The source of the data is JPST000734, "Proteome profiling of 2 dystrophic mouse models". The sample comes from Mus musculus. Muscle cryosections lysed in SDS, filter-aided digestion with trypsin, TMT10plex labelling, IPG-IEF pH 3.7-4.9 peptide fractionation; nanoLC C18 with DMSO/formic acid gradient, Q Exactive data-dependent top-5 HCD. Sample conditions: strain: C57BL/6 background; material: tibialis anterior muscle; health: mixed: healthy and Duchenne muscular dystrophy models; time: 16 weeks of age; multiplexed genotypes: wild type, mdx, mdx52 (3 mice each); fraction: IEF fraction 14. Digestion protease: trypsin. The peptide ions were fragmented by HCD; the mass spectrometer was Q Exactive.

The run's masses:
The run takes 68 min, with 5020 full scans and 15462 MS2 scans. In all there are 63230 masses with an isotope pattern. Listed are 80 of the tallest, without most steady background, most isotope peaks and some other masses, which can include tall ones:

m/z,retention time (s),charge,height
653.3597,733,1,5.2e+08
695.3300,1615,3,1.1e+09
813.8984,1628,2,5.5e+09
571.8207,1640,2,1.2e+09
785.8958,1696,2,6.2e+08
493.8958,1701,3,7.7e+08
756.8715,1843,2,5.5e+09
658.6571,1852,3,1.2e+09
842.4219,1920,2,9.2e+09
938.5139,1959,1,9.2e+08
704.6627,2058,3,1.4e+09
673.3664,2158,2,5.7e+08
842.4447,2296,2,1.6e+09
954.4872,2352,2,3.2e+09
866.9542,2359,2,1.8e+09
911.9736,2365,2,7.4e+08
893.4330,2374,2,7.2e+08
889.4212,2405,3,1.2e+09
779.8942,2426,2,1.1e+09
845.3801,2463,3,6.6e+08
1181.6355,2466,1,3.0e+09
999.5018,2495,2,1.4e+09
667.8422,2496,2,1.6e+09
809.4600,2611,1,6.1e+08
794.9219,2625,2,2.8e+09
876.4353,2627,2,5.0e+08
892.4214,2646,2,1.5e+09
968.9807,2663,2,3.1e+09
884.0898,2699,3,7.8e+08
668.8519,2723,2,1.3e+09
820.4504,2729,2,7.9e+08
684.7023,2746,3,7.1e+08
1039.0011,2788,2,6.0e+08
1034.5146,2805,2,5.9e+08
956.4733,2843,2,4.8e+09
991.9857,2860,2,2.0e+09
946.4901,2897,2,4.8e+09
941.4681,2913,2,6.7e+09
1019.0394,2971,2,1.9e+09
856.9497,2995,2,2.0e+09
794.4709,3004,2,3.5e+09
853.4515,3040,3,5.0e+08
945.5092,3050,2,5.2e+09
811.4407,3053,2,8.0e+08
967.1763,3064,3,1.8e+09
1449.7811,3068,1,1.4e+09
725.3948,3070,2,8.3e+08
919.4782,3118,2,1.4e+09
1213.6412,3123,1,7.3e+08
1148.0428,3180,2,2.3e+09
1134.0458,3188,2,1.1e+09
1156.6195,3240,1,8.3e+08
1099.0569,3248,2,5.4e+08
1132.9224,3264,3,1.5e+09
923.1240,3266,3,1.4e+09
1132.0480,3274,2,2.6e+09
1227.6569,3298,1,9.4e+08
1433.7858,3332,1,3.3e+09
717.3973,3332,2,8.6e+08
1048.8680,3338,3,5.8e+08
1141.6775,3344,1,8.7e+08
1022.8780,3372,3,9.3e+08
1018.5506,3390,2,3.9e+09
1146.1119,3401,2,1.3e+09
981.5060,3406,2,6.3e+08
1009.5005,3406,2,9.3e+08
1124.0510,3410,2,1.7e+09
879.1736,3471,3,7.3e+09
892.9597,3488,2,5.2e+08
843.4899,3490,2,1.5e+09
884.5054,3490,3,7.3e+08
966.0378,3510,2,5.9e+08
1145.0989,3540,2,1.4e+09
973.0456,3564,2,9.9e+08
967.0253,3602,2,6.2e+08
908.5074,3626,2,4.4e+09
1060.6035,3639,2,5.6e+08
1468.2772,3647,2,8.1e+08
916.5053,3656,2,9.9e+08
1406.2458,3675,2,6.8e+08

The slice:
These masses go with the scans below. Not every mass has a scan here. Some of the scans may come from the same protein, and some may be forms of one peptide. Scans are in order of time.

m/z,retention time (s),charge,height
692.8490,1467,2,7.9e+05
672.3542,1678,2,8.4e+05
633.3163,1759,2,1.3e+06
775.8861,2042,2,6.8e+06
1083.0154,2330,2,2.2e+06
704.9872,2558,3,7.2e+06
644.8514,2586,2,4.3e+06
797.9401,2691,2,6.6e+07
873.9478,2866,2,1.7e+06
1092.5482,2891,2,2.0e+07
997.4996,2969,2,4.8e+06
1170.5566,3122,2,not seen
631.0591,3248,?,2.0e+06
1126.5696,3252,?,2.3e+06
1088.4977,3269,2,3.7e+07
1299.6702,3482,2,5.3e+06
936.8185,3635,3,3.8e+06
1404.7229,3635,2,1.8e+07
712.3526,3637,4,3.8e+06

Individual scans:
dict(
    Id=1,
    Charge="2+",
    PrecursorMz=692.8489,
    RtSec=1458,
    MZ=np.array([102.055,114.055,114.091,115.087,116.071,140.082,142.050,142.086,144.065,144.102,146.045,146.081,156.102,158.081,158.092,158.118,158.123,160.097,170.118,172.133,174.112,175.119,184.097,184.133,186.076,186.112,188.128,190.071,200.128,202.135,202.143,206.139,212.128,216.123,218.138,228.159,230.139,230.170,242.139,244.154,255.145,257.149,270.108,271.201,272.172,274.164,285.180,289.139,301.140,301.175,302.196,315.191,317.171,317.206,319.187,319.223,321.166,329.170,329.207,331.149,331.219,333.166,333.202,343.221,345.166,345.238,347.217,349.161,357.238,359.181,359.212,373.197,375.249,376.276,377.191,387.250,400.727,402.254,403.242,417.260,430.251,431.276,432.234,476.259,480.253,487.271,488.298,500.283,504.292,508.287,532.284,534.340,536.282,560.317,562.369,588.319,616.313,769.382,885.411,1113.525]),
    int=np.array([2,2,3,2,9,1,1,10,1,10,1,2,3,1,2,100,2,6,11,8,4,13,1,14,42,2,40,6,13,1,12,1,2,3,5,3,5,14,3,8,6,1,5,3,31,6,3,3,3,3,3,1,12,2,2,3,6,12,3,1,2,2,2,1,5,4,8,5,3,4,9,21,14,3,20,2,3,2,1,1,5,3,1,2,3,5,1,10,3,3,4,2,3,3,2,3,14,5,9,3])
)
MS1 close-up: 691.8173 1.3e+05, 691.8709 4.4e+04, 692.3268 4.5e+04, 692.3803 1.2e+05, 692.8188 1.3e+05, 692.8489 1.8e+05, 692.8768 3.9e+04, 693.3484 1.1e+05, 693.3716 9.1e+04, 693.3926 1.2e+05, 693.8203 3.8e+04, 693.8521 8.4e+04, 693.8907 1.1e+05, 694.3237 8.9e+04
Fragment matches:
* 175.12 = y1+ +R
* 272.17 = y2+ +P
* 500.28 = y4+ +VE
* 769.38 = y7+ +PGD
* 359.21 = b1+ +[+229.1629]-E
* 430.25 = b2+ +A
* 487.27 = b3+ +G
* 616.31 = b4+ +E
* 885.41 = b7+ +PGD
* 1113.53 = b9+ +VE
* 158.09 = y1-NH3+
* 255.15 = y2-NH3+
* 331.22 = a1+
* 402.25 = a2+
* 588.32 = a4+
* 102.06 = imm E
* 230.17 = whole tag
Interpretation: [+229.1629]-EAGEPGDVEPR, probability 99%

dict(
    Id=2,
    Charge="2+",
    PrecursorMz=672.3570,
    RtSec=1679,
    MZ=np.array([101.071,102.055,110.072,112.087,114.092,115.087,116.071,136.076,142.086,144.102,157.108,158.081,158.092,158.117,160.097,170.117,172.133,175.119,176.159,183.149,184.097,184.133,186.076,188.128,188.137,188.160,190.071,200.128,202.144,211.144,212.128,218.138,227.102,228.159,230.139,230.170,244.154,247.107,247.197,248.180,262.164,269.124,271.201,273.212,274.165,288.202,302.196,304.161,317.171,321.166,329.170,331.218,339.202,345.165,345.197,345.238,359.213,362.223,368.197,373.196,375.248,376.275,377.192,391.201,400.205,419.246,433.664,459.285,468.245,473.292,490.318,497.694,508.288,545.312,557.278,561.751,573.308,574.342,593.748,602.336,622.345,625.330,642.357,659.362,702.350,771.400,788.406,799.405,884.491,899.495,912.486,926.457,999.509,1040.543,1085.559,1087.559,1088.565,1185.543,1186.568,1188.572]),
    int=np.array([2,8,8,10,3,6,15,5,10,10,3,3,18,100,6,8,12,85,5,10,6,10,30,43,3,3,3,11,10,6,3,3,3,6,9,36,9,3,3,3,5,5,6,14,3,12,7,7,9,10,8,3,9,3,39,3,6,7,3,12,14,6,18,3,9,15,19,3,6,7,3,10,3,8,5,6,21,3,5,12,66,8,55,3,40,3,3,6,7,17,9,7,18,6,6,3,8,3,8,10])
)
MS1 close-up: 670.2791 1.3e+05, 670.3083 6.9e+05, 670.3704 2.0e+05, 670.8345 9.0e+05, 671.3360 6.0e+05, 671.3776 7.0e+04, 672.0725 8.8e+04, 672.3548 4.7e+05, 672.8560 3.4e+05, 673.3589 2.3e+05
Fragment matches:
* 175.12 = y1+ +R
* 304.16 = y2+ +E
* 642.36 = y5+ +PLQ
* 771.40 = y6+ +E
* 999.51 = y7+ +K[+100.0160]
* 345.20 = b1+ +[+229.1629]-D
* 573.31 = b2+ +K[+100.0160]
* 702.35 = b3+ +E
* 799.41 = b4+ +P
* 400.21 = b4++
* 912.49 = b5+ +L
* 1040.54 = b6+ +Q
* 157.11 = y1-H2O+
* 158.09 = y1-NH3+
* 625.33 = y5-NH3+
* 391.20 = b4-H2O++
* 884.49 = a5+
* 339.20 = int. PLQ
* 468.25 = int. EPLQ
* 101.07 = imm Q
* 102.06 = imm E
* 112.09 = imm R-NH3
* 230.17 = whole tag
Interpretation: [+229.1629]-DK[+100.0160]EPLQER, probability 90%

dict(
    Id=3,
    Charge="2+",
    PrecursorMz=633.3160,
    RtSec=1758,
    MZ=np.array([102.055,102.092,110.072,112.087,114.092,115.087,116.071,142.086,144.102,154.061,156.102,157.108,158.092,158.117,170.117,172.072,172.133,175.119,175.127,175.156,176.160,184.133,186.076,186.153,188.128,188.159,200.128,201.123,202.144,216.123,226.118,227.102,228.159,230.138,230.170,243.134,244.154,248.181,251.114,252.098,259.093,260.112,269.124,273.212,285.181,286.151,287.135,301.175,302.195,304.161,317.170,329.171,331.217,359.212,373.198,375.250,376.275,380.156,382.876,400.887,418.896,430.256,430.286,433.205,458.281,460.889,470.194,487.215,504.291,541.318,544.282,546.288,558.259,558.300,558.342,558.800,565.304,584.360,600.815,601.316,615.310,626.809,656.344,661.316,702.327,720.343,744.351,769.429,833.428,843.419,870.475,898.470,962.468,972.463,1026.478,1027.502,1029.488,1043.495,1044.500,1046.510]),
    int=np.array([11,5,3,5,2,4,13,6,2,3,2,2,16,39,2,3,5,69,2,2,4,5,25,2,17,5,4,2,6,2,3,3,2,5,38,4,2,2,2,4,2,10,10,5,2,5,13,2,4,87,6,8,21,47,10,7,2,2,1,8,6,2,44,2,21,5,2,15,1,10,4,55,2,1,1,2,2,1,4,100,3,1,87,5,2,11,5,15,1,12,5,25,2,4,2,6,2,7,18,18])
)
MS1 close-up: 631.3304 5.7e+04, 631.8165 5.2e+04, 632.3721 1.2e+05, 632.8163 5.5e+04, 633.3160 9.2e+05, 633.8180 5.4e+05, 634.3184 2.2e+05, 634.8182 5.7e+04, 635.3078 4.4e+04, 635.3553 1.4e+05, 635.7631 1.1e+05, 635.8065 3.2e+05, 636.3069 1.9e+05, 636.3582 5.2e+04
Fragment matches:
* 175.12 = y1+ +R
* 304.16 = y2+ +E
* 433.21 = y3+ +E
* 546.29 = y4+ +L
* 661.32 = y5+ +D
* 359.21 = b1+ +[+229.1629]-E
* 458.28 = b2+ +V
* 720.34 = b4+ +M[+15.9949]D
* 833.43 = b5+ +L
* 962.47 = b6+ +E
* 157.11 = y1-H2O+
* 158.09 = y1-NH3+
* 286.15 = y2-H2O+
* 287.14 = y2-NH3+
* 744.35 = y6-CH4SO+
* 843.42 = y7-CH4SO+
* 541.32 = b3-CH4SO+
* 656.34 = b4-CH4SO+
* 702.33 = b4-H2O+
* 769.43 = b5-CH4SO+
* 898.47 = b6-CH4SO+
* 331.22 = a1+
* 430.29 = a2+
* 601.32 = prec-CH4SO++
* 102.06 = imm E
* 112.09 = imm R-NH3
* 230.17 = whole tag
Interpretation: [+229.1629]-EVM[+15.9949]DLEER, probability 99%

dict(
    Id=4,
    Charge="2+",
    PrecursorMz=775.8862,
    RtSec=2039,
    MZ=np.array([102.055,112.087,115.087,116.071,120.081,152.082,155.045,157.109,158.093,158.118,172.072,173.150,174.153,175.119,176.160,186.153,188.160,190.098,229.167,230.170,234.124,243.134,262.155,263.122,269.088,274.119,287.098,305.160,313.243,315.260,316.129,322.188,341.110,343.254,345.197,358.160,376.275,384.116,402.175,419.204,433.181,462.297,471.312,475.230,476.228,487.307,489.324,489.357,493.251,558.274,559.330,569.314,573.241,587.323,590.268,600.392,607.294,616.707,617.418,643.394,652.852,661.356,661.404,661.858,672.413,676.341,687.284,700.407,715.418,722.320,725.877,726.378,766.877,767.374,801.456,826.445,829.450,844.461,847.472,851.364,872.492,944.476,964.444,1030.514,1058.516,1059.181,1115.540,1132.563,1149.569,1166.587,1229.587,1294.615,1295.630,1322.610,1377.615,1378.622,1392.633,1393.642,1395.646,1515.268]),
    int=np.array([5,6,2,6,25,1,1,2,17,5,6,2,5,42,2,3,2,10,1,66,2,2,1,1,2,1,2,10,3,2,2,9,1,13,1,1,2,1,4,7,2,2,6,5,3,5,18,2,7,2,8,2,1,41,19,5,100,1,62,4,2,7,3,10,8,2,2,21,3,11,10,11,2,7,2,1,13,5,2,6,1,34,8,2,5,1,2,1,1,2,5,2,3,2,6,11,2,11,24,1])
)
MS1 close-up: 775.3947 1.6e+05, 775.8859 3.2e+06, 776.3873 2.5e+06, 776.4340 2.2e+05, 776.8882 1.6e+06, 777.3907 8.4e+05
Fragment matches:
* 175.12 = y1+ +R
* 322.19 = y2+ +F
* 493.25 = y4+ +GN
* 607.29 = y5+ +N
* 722.32 = y6+ +D
* 851.36 = y7+ +E
* 964.44 = y8+ +I
* 587.32 = b2+ +[+229.1629]-EK[+100.0160]
* 700.41 = b3+ +I
* 829.45 = b4+ +E
* 944.48 = b5+ +D
* 1058.52 = b6+ +N
* 1115.54 = b7+ +G
* 558.27 = b7++
* 1229.59 = b8+ +N
* 157.11 = y1-H2O+
* 158.09 = y1-NH3+
* 305.16 = y2-NH3+
* 419.20 = y3-NH3+
* 476.23 = y4-NH3+
* 590.27 = y5-NH3+
* 569.31 = b2-H2O+
* 559.33 = a2+
* 672.41 = a3+
* 801.46 = a4+
* 766.88 = prec-H2O++
* 767.37 = prec-NH3++
* 172.07 = int. NG
* 243.13 = int. IE
* 287.10 = int. DNG
* 358.16 = int. IED
* 433.18 = int. NGNF
* 102.06 = imm E
* 112.09 = imm R-NH3
* 120.08 = imm F
* 230.17 = whole tag
Interpretation: [+229.1629]-EK[+100.0160]IEDNGNFR, probability 90%

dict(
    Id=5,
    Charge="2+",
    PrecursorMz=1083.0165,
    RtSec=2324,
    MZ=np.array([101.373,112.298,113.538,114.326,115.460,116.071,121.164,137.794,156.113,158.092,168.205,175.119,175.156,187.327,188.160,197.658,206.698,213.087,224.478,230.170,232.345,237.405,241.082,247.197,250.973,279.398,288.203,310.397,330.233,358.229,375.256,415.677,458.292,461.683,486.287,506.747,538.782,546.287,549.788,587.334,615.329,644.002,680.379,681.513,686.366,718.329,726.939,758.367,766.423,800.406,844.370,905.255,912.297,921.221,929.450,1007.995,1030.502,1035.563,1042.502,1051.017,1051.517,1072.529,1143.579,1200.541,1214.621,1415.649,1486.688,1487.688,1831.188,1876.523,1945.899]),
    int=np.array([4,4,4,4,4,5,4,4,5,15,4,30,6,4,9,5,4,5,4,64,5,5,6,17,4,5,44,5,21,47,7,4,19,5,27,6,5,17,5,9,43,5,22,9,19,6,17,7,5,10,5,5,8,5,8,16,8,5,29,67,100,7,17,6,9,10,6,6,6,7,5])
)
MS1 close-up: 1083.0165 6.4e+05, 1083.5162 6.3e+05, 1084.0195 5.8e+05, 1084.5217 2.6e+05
Fragment matches:
* 175.12 = y1+ +R
* 288.20 = y2+ +L
* 546.29 = y4+ +EE
* 358.23 = b1+ +[+229.1629]-Q
* 486.29 = b2+ +Q
* 615.33 = b3+ +E
* 686.37 = b4+ +A
* 800.41 = b5+ +N
* 929.45 = b6+ +E
* 1030.50 = b7+ +T
* 1143.58 = b8+ +L
* 1214.62 = b9+ +A
* 158.09 = y1-NH3+
* 758.37 = y6-CH4SO+
* 330.23 = a1+
* 458.29 = a2+
* 587.33 = a3+
* 1051.02 = prec-CH4SO++
* 230.17 = whole tag
* 1051.52 = prec-CH4SO++ isotope
Interpretation: [+229.1629]-QQEANETLAEM[+15.9949]EEELR, probability 99%

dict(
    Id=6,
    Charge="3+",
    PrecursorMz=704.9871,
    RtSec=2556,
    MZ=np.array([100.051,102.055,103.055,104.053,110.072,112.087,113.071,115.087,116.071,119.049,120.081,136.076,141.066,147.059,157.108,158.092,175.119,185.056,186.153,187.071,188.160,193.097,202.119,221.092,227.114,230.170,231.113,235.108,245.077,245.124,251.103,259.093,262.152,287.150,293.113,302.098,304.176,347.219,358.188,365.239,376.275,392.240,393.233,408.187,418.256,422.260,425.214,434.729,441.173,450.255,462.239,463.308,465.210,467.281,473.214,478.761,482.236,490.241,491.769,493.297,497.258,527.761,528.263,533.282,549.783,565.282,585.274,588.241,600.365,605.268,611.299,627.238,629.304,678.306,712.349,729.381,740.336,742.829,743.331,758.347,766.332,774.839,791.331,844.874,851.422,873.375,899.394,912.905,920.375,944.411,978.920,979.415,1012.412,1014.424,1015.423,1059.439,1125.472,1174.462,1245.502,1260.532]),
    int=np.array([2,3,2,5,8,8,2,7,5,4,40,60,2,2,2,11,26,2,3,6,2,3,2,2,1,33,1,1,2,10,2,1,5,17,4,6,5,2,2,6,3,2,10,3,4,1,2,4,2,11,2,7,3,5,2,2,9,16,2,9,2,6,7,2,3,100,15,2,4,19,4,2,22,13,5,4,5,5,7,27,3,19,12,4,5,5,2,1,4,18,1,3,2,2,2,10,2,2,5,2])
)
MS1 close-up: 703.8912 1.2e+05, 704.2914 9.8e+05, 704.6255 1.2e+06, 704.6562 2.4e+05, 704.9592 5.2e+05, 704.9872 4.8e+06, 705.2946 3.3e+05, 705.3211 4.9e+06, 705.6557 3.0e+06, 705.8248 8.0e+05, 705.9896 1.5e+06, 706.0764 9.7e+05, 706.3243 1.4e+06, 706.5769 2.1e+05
Fragment matches:
* 175.12 = y1+ +R
* 262.15 = y2+ +S
* 425.21 = y3+ +Y
* 482.24 = y4+ +G
* 629.30 = y5+ +F
* 758.35 = y6+ +E
* 873.38 = y7+ +D
* 944.41 = y8+ +A
* 1059.44 = y9+ +D
* 1174.46 = y10+ +D
* 1245.50 = y11+ +A
* 774.84 = y13++ +FR
* 393.23 = b1+ +[+229.1629]-Y
* 450.26 = b2+ +G
* 565.28 = b3+ +D
* 712.35 = b4+ +F
* 434.73 = b5++ +R
* 527.76 = b7++ +AD
* 585.27 = b8++ +D
* 678.31 = b10++ +AD
* 742.83 = b11++ +E
* 844.87 = b13++ +FG
* 157.11 = y1-H2O+
* 158.09 = y1-NH3+
* 245.12 = y2-NH3+
* 408.19 = y3-NH3+
* 465.21 = y4-NH3+
* 611.30 = y5-H2O+
* 740.34 = y6-H2O+
* 766.33 = y13-NH3++
* 851.42 = b5-NH3+
* 365.24 = a1+
* 422.26 = a2+
* 187.07 = int. AD
* 193.10 = int. GY-CO
* 221.09 = int. GY
* 245.08 = int. DE
* 251.10 = int. YS
* 302.10 = int. ADD
* 304.18 = int. FR
* 490.24 = int. DFRA
* 102.06 = imm E
* 112.09 = imm R-NH3
* 120.08 = imm F
* 136.08 = imm Y
* 230.17 = whole tag
* 528.26 = b7++ isotope
* 743.33 = b11++ isotope
Interpretation: [+229.1629]-YGDFRADDADEFGYSR, probability 99%

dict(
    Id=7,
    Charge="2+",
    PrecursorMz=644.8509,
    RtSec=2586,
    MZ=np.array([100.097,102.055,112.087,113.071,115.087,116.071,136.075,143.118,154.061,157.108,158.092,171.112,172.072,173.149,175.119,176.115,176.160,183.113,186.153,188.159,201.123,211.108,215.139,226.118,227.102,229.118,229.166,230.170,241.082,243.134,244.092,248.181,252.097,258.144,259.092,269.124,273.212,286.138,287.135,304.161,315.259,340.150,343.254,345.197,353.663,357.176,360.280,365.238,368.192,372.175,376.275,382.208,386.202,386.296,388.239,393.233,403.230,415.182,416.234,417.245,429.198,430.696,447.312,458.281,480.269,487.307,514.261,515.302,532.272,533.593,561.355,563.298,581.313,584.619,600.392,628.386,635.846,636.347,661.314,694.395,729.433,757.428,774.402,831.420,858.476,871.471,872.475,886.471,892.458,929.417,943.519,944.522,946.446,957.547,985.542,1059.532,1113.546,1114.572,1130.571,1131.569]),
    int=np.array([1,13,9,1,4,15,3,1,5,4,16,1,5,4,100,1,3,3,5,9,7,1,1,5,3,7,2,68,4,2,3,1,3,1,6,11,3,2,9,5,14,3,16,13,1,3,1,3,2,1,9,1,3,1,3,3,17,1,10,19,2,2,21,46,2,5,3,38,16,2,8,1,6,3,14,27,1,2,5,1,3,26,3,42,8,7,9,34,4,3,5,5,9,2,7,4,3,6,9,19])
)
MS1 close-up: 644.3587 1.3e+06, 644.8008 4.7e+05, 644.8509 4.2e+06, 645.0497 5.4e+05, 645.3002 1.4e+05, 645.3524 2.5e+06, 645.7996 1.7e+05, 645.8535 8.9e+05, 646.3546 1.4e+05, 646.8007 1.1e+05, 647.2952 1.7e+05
Fragment matches:
* 175.12 = y1+ +R
* 304.16 = y2+ +E
* 403.23 = y3+ +V
* 532.27 = y4+ +E
* 661.31 = y5+ +E
* 774.40 = y6+ +I
* 831.42 = y7+ +G
* 946.45 = y8+ +D
* 343.25 = b1+ +[+229.1629]-L
* 458.28 = b2+ +D
* 515.30 = b3+ +G
* 628.39 = b4+ +I
* 757.43 = b5+ +E
* 886.47 = b6+ +E
* 985.54 = b7+ +V
* 1114.57 = b8+ +E
* 157.11 = y1-H2O+
* 158.09 = y1-NH3+
* 287.14 = y2-NH3+
* 386.20 = y3-NH3+
* 514.26 = y4-H2O+
* 929.42 = y8-NH3+
* 315.26 = a1+
* 487.31 = a3+
* 600.39 = a4+
* 729.43 = a5+
* 858.48 = a6+
* 957.55 = a7+
* 635.85 = prec-H2O++
* 143.12 = int. GI-CO
* 171.11 = int. GI
* 201.12 = int. EV-CO
* 211.11 = int. EV-H2O
* 215.14 = int. IE-CO
* 229.12 = int. EV
* 241.08 = int. EE-H2O
* 243.13 = int. IE
* 259.09 = int. EE
* 286.14 = int. DGI
* 372.18 = int. IEE
* 415.18 = int. DGIE
* 429.20 = int. GIEE
* 102.06 = imm E
* 112.09 = imm R-NH3
* 230.17 = whole tag
Interpretation: [+229.1629]-LDGIEEVER, probability 99%

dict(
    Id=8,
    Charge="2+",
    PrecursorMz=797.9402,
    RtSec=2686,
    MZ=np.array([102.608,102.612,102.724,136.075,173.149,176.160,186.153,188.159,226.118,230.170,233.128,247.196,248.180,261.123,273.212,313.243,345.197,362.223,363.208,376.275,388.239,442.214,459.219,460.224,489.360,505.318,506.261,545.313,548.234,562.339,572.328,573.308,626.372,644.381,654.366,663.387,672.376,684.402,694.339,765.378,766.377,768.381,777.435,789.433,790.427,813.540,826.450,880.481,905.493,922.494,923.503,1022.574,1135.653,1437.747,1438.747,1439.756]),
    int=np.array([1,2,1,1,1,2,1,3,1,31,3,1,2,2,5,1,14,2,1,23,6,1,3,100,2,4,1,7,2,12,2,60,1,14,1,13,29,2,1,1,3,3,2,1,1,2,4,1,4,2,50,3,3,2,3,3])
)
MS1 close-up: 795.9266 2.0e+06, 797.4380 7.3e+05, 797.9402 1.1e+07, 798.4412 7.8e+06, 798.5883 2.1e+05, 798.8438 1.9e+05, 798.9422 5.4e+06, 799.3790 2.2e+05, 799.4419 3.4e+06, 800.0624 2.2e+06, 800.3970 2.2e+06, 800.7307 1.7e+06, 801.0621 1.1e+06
Fragment matches:
* 376.28 = y1+ +K[+229.1629]
* 505.32 = y2+ +E
* 562.34 = y3+ +G
* 663.39 = y4+ +T
* 826.45 = y5+ +Y
* 923.50 = y6+ +P
* 1022.57 = y7+ +V
* 1135.65 = y8+ +L
* 345.20 = b1+ +[+229.1629]-D
* 460.22 = b2+ +D
* 573.31 = b3+ +L
* 672.38 = b4+ +V
* 905.49 = y6-H2O+
* 442.21 = b2-H2O+
* 654.37 = b4-H2O+
* 545.31 = a3+
* 644.38 = a4+
* 789.43 = prec-NH3++
* 233.13 = int. PY-CO
* 261.12 = int. PY
* 548.23 = int. PYTGE
* 136.08 = imm Y
* 230.17 = whole tag
Interpretation: [+229.1629]-DDLVPYTGEK[+229.1629], probability 99%

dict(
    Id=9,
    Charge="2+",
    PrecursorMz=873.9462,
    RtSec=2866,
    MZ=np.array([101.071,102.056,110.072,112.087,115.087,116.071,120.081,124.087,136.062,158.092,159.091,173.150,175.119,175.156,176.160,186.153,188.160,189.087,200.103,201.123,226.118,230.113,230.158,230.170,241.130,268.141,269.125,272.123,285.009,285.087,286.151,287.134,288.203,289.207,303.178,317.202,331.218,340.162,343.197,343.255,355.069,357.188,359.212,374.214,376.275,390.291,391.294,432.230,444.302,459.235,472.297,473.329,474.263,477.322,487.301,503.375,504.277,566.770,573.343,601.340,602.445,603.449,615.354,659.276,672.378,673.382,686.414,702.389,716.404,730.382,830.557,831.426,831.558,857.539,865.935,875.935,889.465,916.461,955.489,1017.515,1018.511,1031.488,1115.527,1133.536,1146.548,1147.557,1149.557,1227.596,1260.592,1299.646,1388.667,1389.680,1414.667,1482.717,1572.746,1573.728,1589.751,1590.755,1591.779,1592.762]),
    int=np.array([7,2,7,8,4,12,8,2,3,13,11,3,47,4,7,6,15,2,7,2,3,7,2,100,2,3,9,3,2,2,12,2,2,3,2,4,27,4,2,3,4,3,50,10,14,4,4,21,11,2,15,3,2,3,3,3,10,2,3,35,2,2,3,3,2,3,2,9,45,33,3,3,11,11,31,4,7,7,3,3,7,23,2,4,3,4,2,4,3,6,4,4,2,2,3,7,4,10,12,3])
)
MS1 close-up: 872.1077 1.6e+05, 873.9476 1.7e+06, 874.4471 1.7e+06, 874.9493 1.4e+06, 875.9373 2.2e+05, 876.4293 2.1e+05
Fragment matches:
* 175.12 = y1+ +R
* 303.18 = y2+ +Q
* 374.21 = y3+ +A
* 487.30 = y4+ +L
* 615.35 = y5+ +Q
* 716.40 = y6+ +T
* 831.43 = y7+ +D
* 1017.52 = y8+ +W
* 1146.55 = y9+ +E
* 1388.67 = y11+ +LE
* 359.21 = b1+ +[+229.1629]-E
* 472.30 = b2+ +L
* 601.34 = b3+ +E
* 730.38 = b4+ +E
* 916.46 = b5+ +W
* 1031.49 = b6+ +D
* 1260.59 = b8+ +TQ
* 158.09 = y1-NH3+
* 286.15 = y2-NH3+
* 357.19 = y3-NH3+
* 331.22 = a1+
* 444.30 = a2+
* 573.34 = a3+
* 702.39 = a4+
* 200.10 = int. AQ
* 230.11 = int. TQ
* 343.20 = int. TQL
* 101.07 = imm Q
* 102.06 = imm E
* 112.09 = imm R-NH3
* 159.09 = imm W
* 230.17 = whole tag
* 1147.56 = y9+ isotope
* 1389.68 = y11+ isotope
Interpretation: [+229.1629]-ELEEWDTQLAQR, probability 99%

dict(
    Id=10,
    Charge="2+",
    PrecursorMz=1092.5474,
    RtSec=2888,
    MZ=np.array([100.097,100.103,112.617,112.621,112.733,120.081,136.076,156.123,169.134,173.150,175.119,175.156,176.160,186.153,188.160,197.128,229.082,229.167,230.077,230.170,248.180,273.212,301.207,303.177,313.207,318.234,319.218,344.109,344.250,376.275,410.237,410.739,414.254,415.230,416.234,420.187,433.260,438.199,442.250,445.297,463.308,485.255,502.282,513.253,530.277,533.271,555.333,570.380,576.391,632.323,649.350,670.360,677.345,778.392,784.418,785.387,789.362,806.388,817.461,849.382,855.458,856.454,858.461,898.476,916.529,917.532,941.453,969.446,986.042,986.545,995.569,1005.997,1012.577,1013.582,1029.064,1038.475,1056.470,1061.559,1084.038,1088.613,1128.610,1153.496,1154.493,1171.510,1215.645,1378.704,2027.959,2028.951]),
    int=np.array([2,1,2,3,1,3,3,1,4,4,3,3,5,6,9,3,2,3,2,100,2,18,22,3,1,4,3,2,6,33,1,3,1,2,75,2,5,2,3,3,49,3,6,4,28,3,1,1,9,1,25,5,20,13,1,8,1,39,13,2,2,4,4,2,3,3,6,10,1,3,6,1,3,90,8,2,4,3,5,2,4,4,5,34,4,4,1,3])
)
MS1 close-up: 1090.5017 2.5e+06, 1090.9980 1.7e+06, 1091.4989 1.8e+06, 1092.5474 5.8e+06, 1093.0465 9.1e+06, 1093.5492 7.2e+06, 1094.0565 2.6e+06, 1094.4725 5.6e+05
Fragment matches:
* 376.28 = y1+ +K[+229.1629]
* 463.31 = y2+ +S
* 576.39 = y3+ +I
* 817.46 = y6+ +D[-18.0106]GS
* 916.53 = y7+ +V
* 1013.58 = y8+ +P
* 1128.61 = y9+ +D
* 1215.65 = y10+ +S
* 1378.70 = y11+ +Y
* 301.21 = b1+ +[+229.1629]-A
* 416.23 = b2+ +D
* 530.28 = b3+ +N
* 677.35 = b4+ +F
* 806.39 = b5+ +E
* 969.45 = b6+ +Y
* 1171.51 = b8+ +SD
* 445.30 = y2-H2O+
* 995.57 = y8-H2O+
* 513.25 = b3-NH3+
* 789.36 = b5-NH3+
* 1038.48 = b7-H2O+
* 1153.50 = b8-H2O+
* 1154.49 = b8-NH3+
* 273.21 = a1+
* 502.28 = a3+
* 649.35 = a4+
* 778.39 = a5+
* 941.45 = a6+
* 1084.04 = prec-NH3++
* 169.13 = int. PV-CO
* 197.13 = int. PV
* 230.08 = int. DN
* 438.20 = int. PVD[-18.0106]GS
* 120.08 = imm F
* 136.08 = imm Y
* 230.17 = whole tag
* 917.53 = y7+ isotope
Interpretation: [+229.1629]-ADNFEYSDPVD[-18.0106]GSISK[+229.1629], probability 65%; [+229.1629]-ADNFEYSDPVDGS[-18.0106]ISK[+229.1629], probability 20%

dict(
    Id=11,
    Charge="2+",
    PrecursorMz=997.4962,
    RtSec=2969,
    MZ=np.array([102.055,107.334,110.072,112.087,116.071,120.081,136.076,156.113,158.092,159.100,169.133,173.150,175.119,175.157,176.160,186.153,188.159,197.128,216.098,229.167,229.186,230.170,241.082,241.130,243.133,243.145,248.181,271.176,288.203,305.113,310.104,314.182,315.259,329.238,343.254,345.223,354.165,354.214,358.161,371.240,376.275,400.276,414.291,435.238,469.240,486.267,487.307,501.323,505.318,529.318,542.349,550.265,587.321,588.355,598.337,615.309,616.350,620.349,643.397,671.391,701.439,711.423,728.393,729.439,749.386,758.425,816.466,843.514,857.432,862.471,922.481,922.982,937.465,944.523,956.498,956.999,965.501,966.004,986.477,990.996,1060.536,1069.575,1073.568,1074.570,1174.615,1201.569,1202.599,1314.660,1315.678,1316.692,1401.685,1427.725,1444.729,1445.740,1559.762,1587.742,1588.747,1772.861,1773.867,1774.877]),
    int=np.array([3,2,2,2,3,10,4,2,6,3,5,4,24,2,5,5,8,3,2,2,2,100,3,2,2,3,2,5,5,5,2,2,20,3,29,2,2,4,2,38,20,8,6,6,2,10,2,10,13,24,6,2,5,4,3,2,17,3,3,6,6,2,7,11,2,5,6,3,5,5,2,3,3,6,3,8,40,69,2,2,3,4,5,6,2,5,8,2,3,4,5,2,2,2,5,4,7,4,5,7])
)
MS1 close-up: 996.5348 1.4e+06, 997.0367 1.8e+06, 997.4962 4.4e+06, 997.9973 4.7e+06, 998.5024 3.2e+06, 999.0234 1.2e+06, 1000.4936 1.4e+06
Fragment matches:
* 175.12 = y1+ +R
* 288.20 = y2+ +I
* 435.24 = y3+ +M[+15.9949]
* 550.27 = y4+ +D
* 343.25 = b1+ +[+229.1629]-L
* 400.28 = b2+ +G
* 529.32 = b3+ +E
* 616.35 = b4+ +S
* 729.44 = b5+ +L
* 816.47 = b6+ +S
* 944.52 = b7+ +Q
* 1073.57 = b8+ +E
* 1202.60 = b9+ +E
* 1444.73 = b11+ +LE
* 1559.76 = b12+ +D
* 158.09 = y1-NH3+
* 271.18 = y2-NH3+
* 371.24 = y3-CH4SO+
* 486.27 = y4-CH4SO+
* 615.31 = y5-CH4SO+
* 728.39 = y6-CH4SO+
* 857.43 = y7-CH4SO+
* 986.48 = y8-CH4SO+
* 1201.57 = y10-CH4SO+
* 1314.66 = y11-CH4SO+
* 1401.69 = y12-CH4SO+
* 1587.74 = y14-CH4SO+
* 598.34 = b4-H2O+
* 711.42 = b5-H2O+
* 315.26 = a1+
* 501.32 = a3+
* 588.36 = a4+
* 701.44 = a5+
* 1174.62 = a9+
* 965.50 = prec-CH4SO++
* 358.16 = int. LED
* 102.06 = imm E
* 112.09 = imm R-NH3
* 230.17 = whole tag
* 966.00 = prec-CH4SO++ isotope
* 1074.57 = b8+ isotope
* 1445.74 = b11+ isotope
* 1588.75 = y14-CH4SO+ isotope
Interpretation: [+229.1629]-LGESLSQEELEDM[+15.9949]IR, probability 90%

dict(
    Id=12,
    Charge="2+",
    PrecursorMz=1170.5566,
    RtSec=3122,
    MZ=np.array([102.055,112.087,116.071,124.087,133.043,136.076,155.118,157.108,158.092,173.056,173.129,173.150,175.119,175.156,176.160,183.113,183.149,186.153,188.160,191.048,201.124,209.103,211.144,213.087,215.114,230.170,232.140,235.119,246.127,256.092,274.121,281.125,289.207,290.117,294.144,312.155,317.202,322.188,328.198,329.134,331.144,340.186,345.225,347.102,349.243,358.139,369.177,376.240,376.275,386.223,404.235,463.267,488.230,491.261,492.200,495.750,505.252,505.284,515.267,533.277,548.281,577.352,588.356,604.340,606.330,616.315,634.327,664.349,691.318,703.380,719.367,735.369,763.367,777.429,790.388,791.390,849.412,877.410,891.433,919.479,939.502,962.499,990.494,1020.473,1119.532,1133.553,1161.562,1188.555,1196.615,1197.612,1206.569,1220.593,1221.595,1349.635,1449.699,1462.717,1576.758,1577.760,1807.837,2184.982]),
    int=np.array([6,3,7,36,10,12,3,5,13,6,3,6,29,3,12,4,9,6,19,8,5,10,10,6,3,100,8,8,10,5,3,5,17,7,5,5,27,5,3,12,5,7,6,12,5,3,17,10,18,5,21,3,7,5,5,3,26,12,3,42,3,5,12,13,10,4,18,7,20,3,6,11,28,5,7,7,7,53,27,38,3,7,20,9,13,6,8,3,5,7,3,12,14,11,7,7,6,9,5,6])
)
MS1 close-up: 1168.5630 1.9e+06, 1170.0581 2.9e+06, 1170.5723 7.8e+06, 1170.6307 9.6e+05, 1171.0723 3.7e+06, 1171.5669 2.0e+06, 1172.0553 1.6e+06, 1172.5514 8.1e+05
Fragment matches:
* 175.12 = y1+ +R
* 232.14 = y2+ +G
* 345.23 = y3+ +L
* 505.25 = y4+ +C[+57.0215]
* 691.32 = y6+ +GE
* 790.39 = y7+ +V
* 891.43 = y8+ +T
* 1020.47 = y9+ +E
* 1133.55 = y10+ +L
* 1220.59 = y11+ +S
* 1349.64 = y12+ +E
* 1462.72 = y13+ +I
* 1576.76 = y14+ +N
* 317.20 = b1+ +[+229.1629]-S
* 404.24 = b2+ +S
* 533.28 = b3+ +E
* 634.33 = b4+ +T
* 763.37 = b5+ +E
* 877.41 = b6+ +N
* 990.49 = b7+ +I
* 1119.53 = b8+ +E
* 1206.57 = b9+ +S
* 157.11 = y1-H2O+
* 158.09 = y1-NH3+
* 215.11 = y2-NH3+
* 328.20 = y3-NH3+
* 488.23 = y4-NH3+
* 386.22 = b2-H2O+
* 515.27 = b3-H2O+
* 616.32 = b4-H2O+
* 1188.56 = b9-H2O+
* 289.21 = a1+
* 376.24 = a2+
* 505.28 = a3+
* 606.33 = a4+
* 735.37 = a5+
* 849.41 = a6+
* 962.50 = a7+
* 173.13 = int. SL-CO
* 183.11 = int. SL-H2O
* 201.12 = int. SL
* 246.13 = int. C[+57.0215]L-CO
* 274.12 = int. C[+57.0215]L
* 331.14 = int. C[+57.0215]LG
* 347.10 = int. GEC[+57.0215]
* 102.06 = imm E
* 112.09 = imm R-NH3
* 133.04 = imm C(cam)
* 230.17 = whole tag
* 791.39 = y7+ isotope
* 1221.60 = y11+ isotope
* 1577.76 = y14+ isotope
Interpretation: [+229.1629]-SSETENIESLETVGEC[+57.0215]LGR picked at isotope +1, probability 90%

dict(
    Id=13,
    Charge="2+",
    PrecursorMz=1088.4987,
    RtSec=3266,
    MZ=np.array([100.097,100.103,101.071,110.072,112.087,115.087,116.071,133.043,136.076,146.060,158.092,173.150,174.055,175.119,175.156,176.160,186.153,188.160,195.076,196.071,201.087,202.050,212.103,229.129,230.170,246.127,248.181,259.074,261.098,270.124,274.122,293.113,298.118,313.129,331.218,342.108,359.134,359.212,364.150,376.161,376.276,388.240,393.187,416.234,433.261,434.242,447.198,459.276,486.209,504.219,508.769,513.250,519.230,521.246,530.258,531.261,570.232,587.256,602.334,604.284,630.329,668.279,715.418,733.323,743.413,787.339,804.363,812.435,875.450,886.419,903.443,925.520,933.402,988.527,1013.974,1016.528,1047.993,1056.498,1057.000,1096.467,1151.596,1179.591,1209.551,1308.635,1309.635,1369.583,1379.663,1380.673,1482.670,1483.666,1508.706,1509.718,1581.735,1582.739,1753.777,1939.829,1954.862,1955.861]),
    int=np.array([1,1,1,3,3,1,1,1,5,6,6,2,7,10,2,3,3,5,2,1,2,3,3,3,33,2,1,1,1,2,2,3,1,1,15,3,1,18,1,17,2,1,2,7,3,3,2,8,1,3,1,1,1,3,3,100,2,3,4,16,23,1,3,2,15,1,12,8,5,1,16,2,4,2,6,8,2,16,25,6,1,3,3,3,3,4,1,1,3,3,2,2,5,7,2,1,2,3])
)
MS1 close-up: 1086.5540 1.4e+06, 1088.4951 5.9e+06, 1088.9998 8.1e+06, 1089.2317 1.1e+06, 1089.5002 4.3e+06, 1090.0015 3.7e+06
Fragment matches:
* 175.12 = y1+ +R
* 393.19 = y2+ +W[+31.9898]
* 521.25 = y3+ +Q
* 668.28 = y4+ +M[+15.9949]
* 359.21 = b1+ +[+229.1629]-E
* 416.23 = b2+ +G
* 531.26 = b3+ +D
* 630.33 = b4+ +V
* 743.41 = b5+ +L
* 903.44 = b6+ +C[+57.0215]
* 1016.53 = b7+ +I
* 1179.59 = b8+ +Y
* 1308.64 = b9+ +E
* 1379.66 = b10+ +A
* 1508.71 = b11+ +E
* 158.09 = y1-NH3+
* 376.16 = y2-NH3+
* 504.22 = y3-NH3+
* 604.28 = y4-CH4SO+
* 733.32 = y5-CH4SO+
* 804.36 = y6-CH4SO+
* 933.40 = y7-CH4SO+
* 1096.47 = y8-CH4SO+
* 1209.55 = y9-CH4SO+
* 1369.58 = y10-CH4SO+
* 1482.67 = y11-CH4SO+
* 1581.74 = y12-CH4SO+
* 1753.78 = y14-CH4SO+
* 513.25 = b3-H2O+
* 331.22 = a1+
* 388.24 = a2+
* 602.33 = a4+
* 715.42 = a5+
* 875.45 = a6+
* 988.53 = a7+
* 1151.60 = a8+
* 1056.50 = prec-CH4SO++
* 201.09 = int. EA
* 246.13 = int. LC[+57.0215]-CO
* 274.12 = int. LC[+57.0215]
* 293.11 = int. YE
* 364.15 = int. YEA
* 101.07 = imm Q
* 112.09 = imm R-NH3
* 133.04 = imm C(cam)
* 136.08 = imm Y
* 230.17 = whole tag
* 1057.00 = prec-CH4SO++ isotope
* 1309.64 = b9+ isotope
* 1380.67 = b10+ isotope
* 1483.67 = y11-CH4SO+ isotope
* 1509.72 = b11+ isotope
* 1582.74 = y12-CH4SO+ isotope
Interpretation: [+229.1629]-EGDVLC[+57.0215]IYEAEM[+15.9949]QW[+31.9898]R, probability 90%

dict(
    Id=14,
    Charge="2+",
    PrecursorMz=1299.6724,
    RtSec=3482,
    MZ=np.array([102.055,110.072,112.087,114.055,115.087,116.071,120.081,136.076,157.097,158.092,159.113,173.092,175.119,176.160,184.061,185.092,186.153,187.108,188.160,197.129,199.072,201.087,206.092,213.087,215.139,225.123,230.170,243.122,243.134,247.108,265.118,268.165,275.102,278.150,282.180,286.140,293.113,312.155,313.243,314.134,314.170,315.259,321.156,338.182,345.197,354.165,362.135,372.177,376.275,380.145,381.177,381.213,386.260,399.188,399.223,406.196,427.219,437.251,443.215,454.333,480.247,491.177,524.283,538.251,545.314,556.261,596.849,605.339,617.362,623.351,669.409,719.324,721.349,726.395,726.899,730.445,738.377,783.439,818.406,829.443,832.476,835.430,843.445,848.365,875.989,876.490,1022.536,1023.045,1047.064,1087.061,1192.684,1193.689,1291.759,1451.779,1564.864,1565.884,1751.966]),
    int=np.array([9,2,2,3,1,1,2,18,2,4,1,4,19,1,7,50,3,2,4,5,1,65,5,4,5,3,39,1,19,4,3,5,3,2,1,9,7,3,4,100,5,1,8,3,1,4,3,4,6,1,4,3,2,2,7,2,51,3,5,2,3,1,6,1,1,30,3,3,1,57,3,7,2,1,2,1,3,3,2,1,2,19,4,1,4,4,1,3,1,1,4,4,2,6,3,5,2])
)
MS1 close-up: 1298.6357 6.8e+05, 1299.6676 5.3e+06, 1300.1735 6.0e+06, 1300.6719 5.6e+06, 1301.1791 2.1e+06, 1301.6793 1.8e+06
Fragment matches:
* 175.12 = y1+ +R
* 338.18 = y2+ +Y
* 437.25 = y3+ +V
* 524.28 = y4+ +S
* 623.35 = y5+ +V
* 738.38 = y6+ +D
* 835.43 = y7+ +P
* 1192.68 = y8+ +K[+229.1629]
* 1291.76 = y9+ +V
* 1451.78 = y10+ +C[+57.0215]
* 726.40 = y10++
* 1564.86 = y11+ +L
* 832.48 = y12++ +V
* 875.99 = y13++ +S
* 114.06 = b1+ +[+42.0106]-A
* 185.09 = b2+ +A
* 314.13 = b3+ +E
* 427.22 = b4+ +L
* 556.26 = b5+ +E
* 719.32 = b6+ +Y
* 848.37 = b7+ +E
* 158.09 = y1-NH3+
* 321.16 = y2-NH3+
* 605.34 = y5-H2O+
* 721.35 = y6-NH3+
* 818.41 = y7-NH3+
* 538.25 = b5-H2O+
* 157.10 = a2+
* 286.14 = a3+
* 399.22 = a4+
* 159.11 = int. SV-CO
* 173.09 = int. AE-CO
* 187.11 = int. SV
* 201.09 = int. AE
* 213.09 = int. PD
* 215.14 = int. EL-CO
* 225.12 = int. EL-H2O
* 243.13 = int. EL
* 265.12 = int. EY-CO
* 275.10 = int. EY-H2O
* 293.11 = int. EY
* 312.16 = int. PDV
* 314.17 = int. AEL
* 354.17 = int. ELE-H2O
* 362.14 = int. YES-H2O
* 372.18 = int. ELE
* 380.15 = int. YES
* 399.19 = int. PDVS
* 406.20 = int. LEY
* 443.22 = int. AELE
* 617.36 = int. C[+57.0215]VK[+229.1629]
* 669.41 = int. VK[+229.1629]PD
* 730.45 = int. LC[+57.0215]VK[+229.1629]
* 102.06 = imm E
* 112.09 = imm R-NH3
* 136.08 = imm Y
* 230.17 = whole tag
* 726.90 = y10++ isotope
* 876.49 = y13++ isotope
* 1193.69 = y8+ isotope
Interpretation: [+42.0106]-AAELEYESVLC[+57.0215]VK[+229.1629]PDVSVYR, probability 99%

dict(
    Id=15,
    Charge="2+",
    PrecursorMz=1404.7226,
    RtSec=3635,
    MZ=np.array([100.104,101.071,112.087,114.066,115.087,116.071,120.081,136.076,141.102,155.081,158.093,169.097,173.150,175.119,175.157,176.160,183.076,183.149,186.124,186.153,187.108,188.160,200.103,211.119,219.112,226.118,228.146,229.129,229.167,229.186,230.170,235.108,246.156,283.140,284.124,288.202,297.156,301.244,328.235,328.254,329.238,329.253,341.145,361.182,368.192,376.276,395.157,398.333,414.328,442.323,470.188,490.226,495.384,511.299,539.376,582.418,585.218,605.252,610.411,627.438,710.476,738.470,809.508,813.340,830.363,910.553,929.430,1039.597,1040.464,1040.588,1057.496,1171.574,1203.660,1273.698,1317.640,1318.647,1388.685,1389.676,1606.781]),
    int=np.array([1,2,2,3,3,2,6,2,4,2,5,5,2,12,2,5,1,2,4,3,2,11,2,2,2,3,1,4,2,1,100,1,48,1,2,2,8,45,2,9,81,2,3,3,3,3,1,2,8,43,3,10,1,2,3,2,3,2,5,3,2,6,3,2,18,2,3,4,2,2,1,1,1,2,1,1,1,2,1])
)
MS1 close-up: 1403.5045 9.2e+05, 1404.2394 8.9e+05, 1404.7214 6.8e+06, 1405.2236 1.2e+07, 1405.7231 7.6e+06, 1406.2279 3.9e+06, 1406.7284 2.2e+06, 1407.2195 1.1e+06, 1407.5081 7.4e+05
Fragment matches:
* 175.12 = y1+ +R
* 246.16 = y2+ +A
* 361.18 = y3+ +D
* 490.23 = y4+ +E
* 605.25 = y5+ +D
* 830.36 = y7+ +PQ
* 929.43 = y8+ +V
* 1057.50 = y9+ +Q
* 1317.64 = y11+ +FI
* 1388.69 = y12+ +A
* 1606.78 = y14+ +AF
* 329.24 = b1+ +[+229.1629]-V
* 442.32 = b2+ +L
* 539.38 = b3+ +P
* 610.41 = b4+ +A
* 738.47 = b5+ +Q
* 809.51 = b6+ +A
* 910.55 = b7+ +T
* 1039.60 = b8+ +E
* 1273.70 = b10+ +YA
* 158.09 = y1-NH3+
* 228.15 = y2-H2O+
* 229.13 = y2-NH3+
* 813.34 = y7-NH3+
* 1040.46 = y9-NH3+
* 301.24 = a1+
* 414.33 = a2+
* 582.42 = a4+
* 710.48 = a5+
* 141.10 = int. PA-CO
* 169.10 = int. PA
* 200.10 = int. AQ
* 219.11 = int. AF
* 226.12 = int. PQ
* 235.11 = int. YA
* 297.16 = int. PAQ
* 341.15 = int. PQD
* 368.19 = int. PAQA
* 470.19 = int. PQDE
* 585.22 = int. PQDED
* 101.07 = imm Q
* 112.09 = imm R-NH3
* 120.08 = imm F
* 136.08 = imm Y
* 230.17 = whole tag
* 1318.65 = y11+ isotope
* 1389.68 = y12+ isotope
Interpretation: [+229.1629]-VLPAQATEYAFAFIQVPQDEDAR, probability 99%

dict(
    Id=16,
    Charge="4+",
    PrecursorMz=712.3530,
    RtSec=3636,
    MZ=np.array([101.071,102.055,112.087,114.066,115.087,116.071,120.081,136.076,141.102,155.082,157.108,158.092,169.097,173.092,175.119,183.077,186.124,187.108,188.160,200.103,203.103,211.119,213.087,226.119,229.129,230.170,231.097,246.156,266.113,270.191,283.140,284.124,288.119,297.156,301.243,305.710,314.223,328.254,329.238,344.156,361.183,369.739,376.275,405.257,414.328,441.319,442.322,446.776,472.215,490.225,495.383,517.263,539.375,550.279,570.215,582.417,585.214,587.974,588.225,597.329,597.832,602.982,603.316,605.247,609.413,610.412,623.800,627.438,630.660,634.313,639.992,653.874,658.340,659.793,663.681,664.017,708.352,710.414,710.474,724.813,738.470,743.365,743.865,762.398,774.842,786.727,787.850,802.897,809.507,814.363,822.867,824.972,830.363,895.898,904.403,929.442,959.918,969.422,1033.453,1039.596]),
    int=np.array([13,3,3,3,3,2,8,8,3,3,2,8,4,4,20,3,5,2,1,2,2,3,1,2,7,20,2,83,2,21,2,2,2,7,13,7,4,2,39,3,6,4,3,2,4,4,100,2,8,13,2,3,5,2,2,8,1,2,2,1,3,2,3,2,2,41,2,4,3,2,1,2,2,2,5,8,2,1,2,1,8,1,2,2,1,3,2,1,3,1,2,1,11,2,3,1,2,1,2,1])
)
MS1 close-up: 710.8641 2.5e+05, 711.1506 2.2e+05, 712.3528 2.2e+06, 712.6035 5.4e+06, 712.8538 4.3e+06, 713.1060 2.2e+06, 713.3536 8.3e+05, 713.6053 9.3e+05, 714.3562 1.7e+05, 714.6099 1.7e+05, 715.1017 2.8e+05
Fragment matches: none
Interpretation: none found

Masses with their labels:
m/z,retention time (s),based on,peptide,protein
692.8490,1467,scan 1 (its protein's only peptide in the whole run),[+229.1629]-EAGEPGDVEPR,G3bp1 (rests on one peptide)
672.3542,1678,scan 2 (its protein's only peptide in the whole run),[+229.1629]-DK[+100.0160]EPLQER,Mypn (rests on one peptide)
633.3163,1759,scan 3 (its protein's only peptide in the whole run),[+229.1629]-EVM[+15.9949]DLEER,Mapk8 (rests on one peptide)
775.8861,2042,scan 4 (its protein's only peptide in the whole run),[+229.1629]-EK[+100.0160]IEDNGNFR,Mup11 (or a close relative) (rests on one peptide)
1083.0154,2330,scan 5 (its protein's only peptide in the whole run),[+229.1629]-QQEANETLAEM[+15.9949]EEELR,Vti1b (rests on one peptide)
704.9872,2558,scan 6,[+229.1629]-YGDFRADDADEFGYSR,Snd1
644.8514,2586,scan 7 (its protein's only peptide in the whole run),[+229.1629]-LDGIEEVER,Filip1 (rests on one peptide)
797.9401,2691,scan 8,[+229.1629]-DDLVPYTGEK[+229.1629],Tmod4
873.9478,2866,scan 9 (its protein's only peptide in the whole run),[+229.1629]-ELEEWDTQLAQR,Usp25 (rests on one peptide)
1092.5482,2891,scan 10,[+229.1629]-ADNFEYSDPVD[-18.0106]GSISK[+229.1629] (site uncertain),Pgm1
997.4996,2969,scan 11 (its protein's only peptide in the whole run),[+229.1629]-LGESLSQEELEDM[+15.9949]IR,Calm4 (rests on one peptide)
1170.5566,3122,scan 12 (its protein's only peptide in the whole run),[+229.1629]-SSETENIESLETVGEC[+57.0215]LGR picked at isotope +1,Nes (rests on one peptide)
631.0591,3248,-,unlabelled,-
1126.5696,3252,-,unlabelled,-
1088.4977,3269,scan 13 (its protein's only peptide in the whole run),[+229.1629]-EGDVLC[+57.0215]IYEAEM[+15.9949]QW[+31.9898]R,Ndufb10 (rests on one peptide)
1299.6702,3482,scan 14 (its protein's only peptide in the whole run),[+42.0106]-AAELEYESVLC[+57.0215]VK[+229.1629]PDVSVYR,Necap1 (rests on one peptide)
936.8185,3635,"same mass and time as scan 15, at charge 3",[+229.1629]-VLPAQATEYAFAFIQVPQDEDAR,Snd1
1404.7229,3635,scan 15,[+229.1629]-VLPAQATEYAFAFIQVPQDEDAR,Snd1
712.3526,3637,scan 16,unlabelled,-

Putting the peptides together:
- Scans 6 and 15: 2 peptides of Staphylococcal nuclease domain-containing protein 1 (Snd1, Q78PY7). These scans cover residues 788-810 and 895-910 of its 910 residues.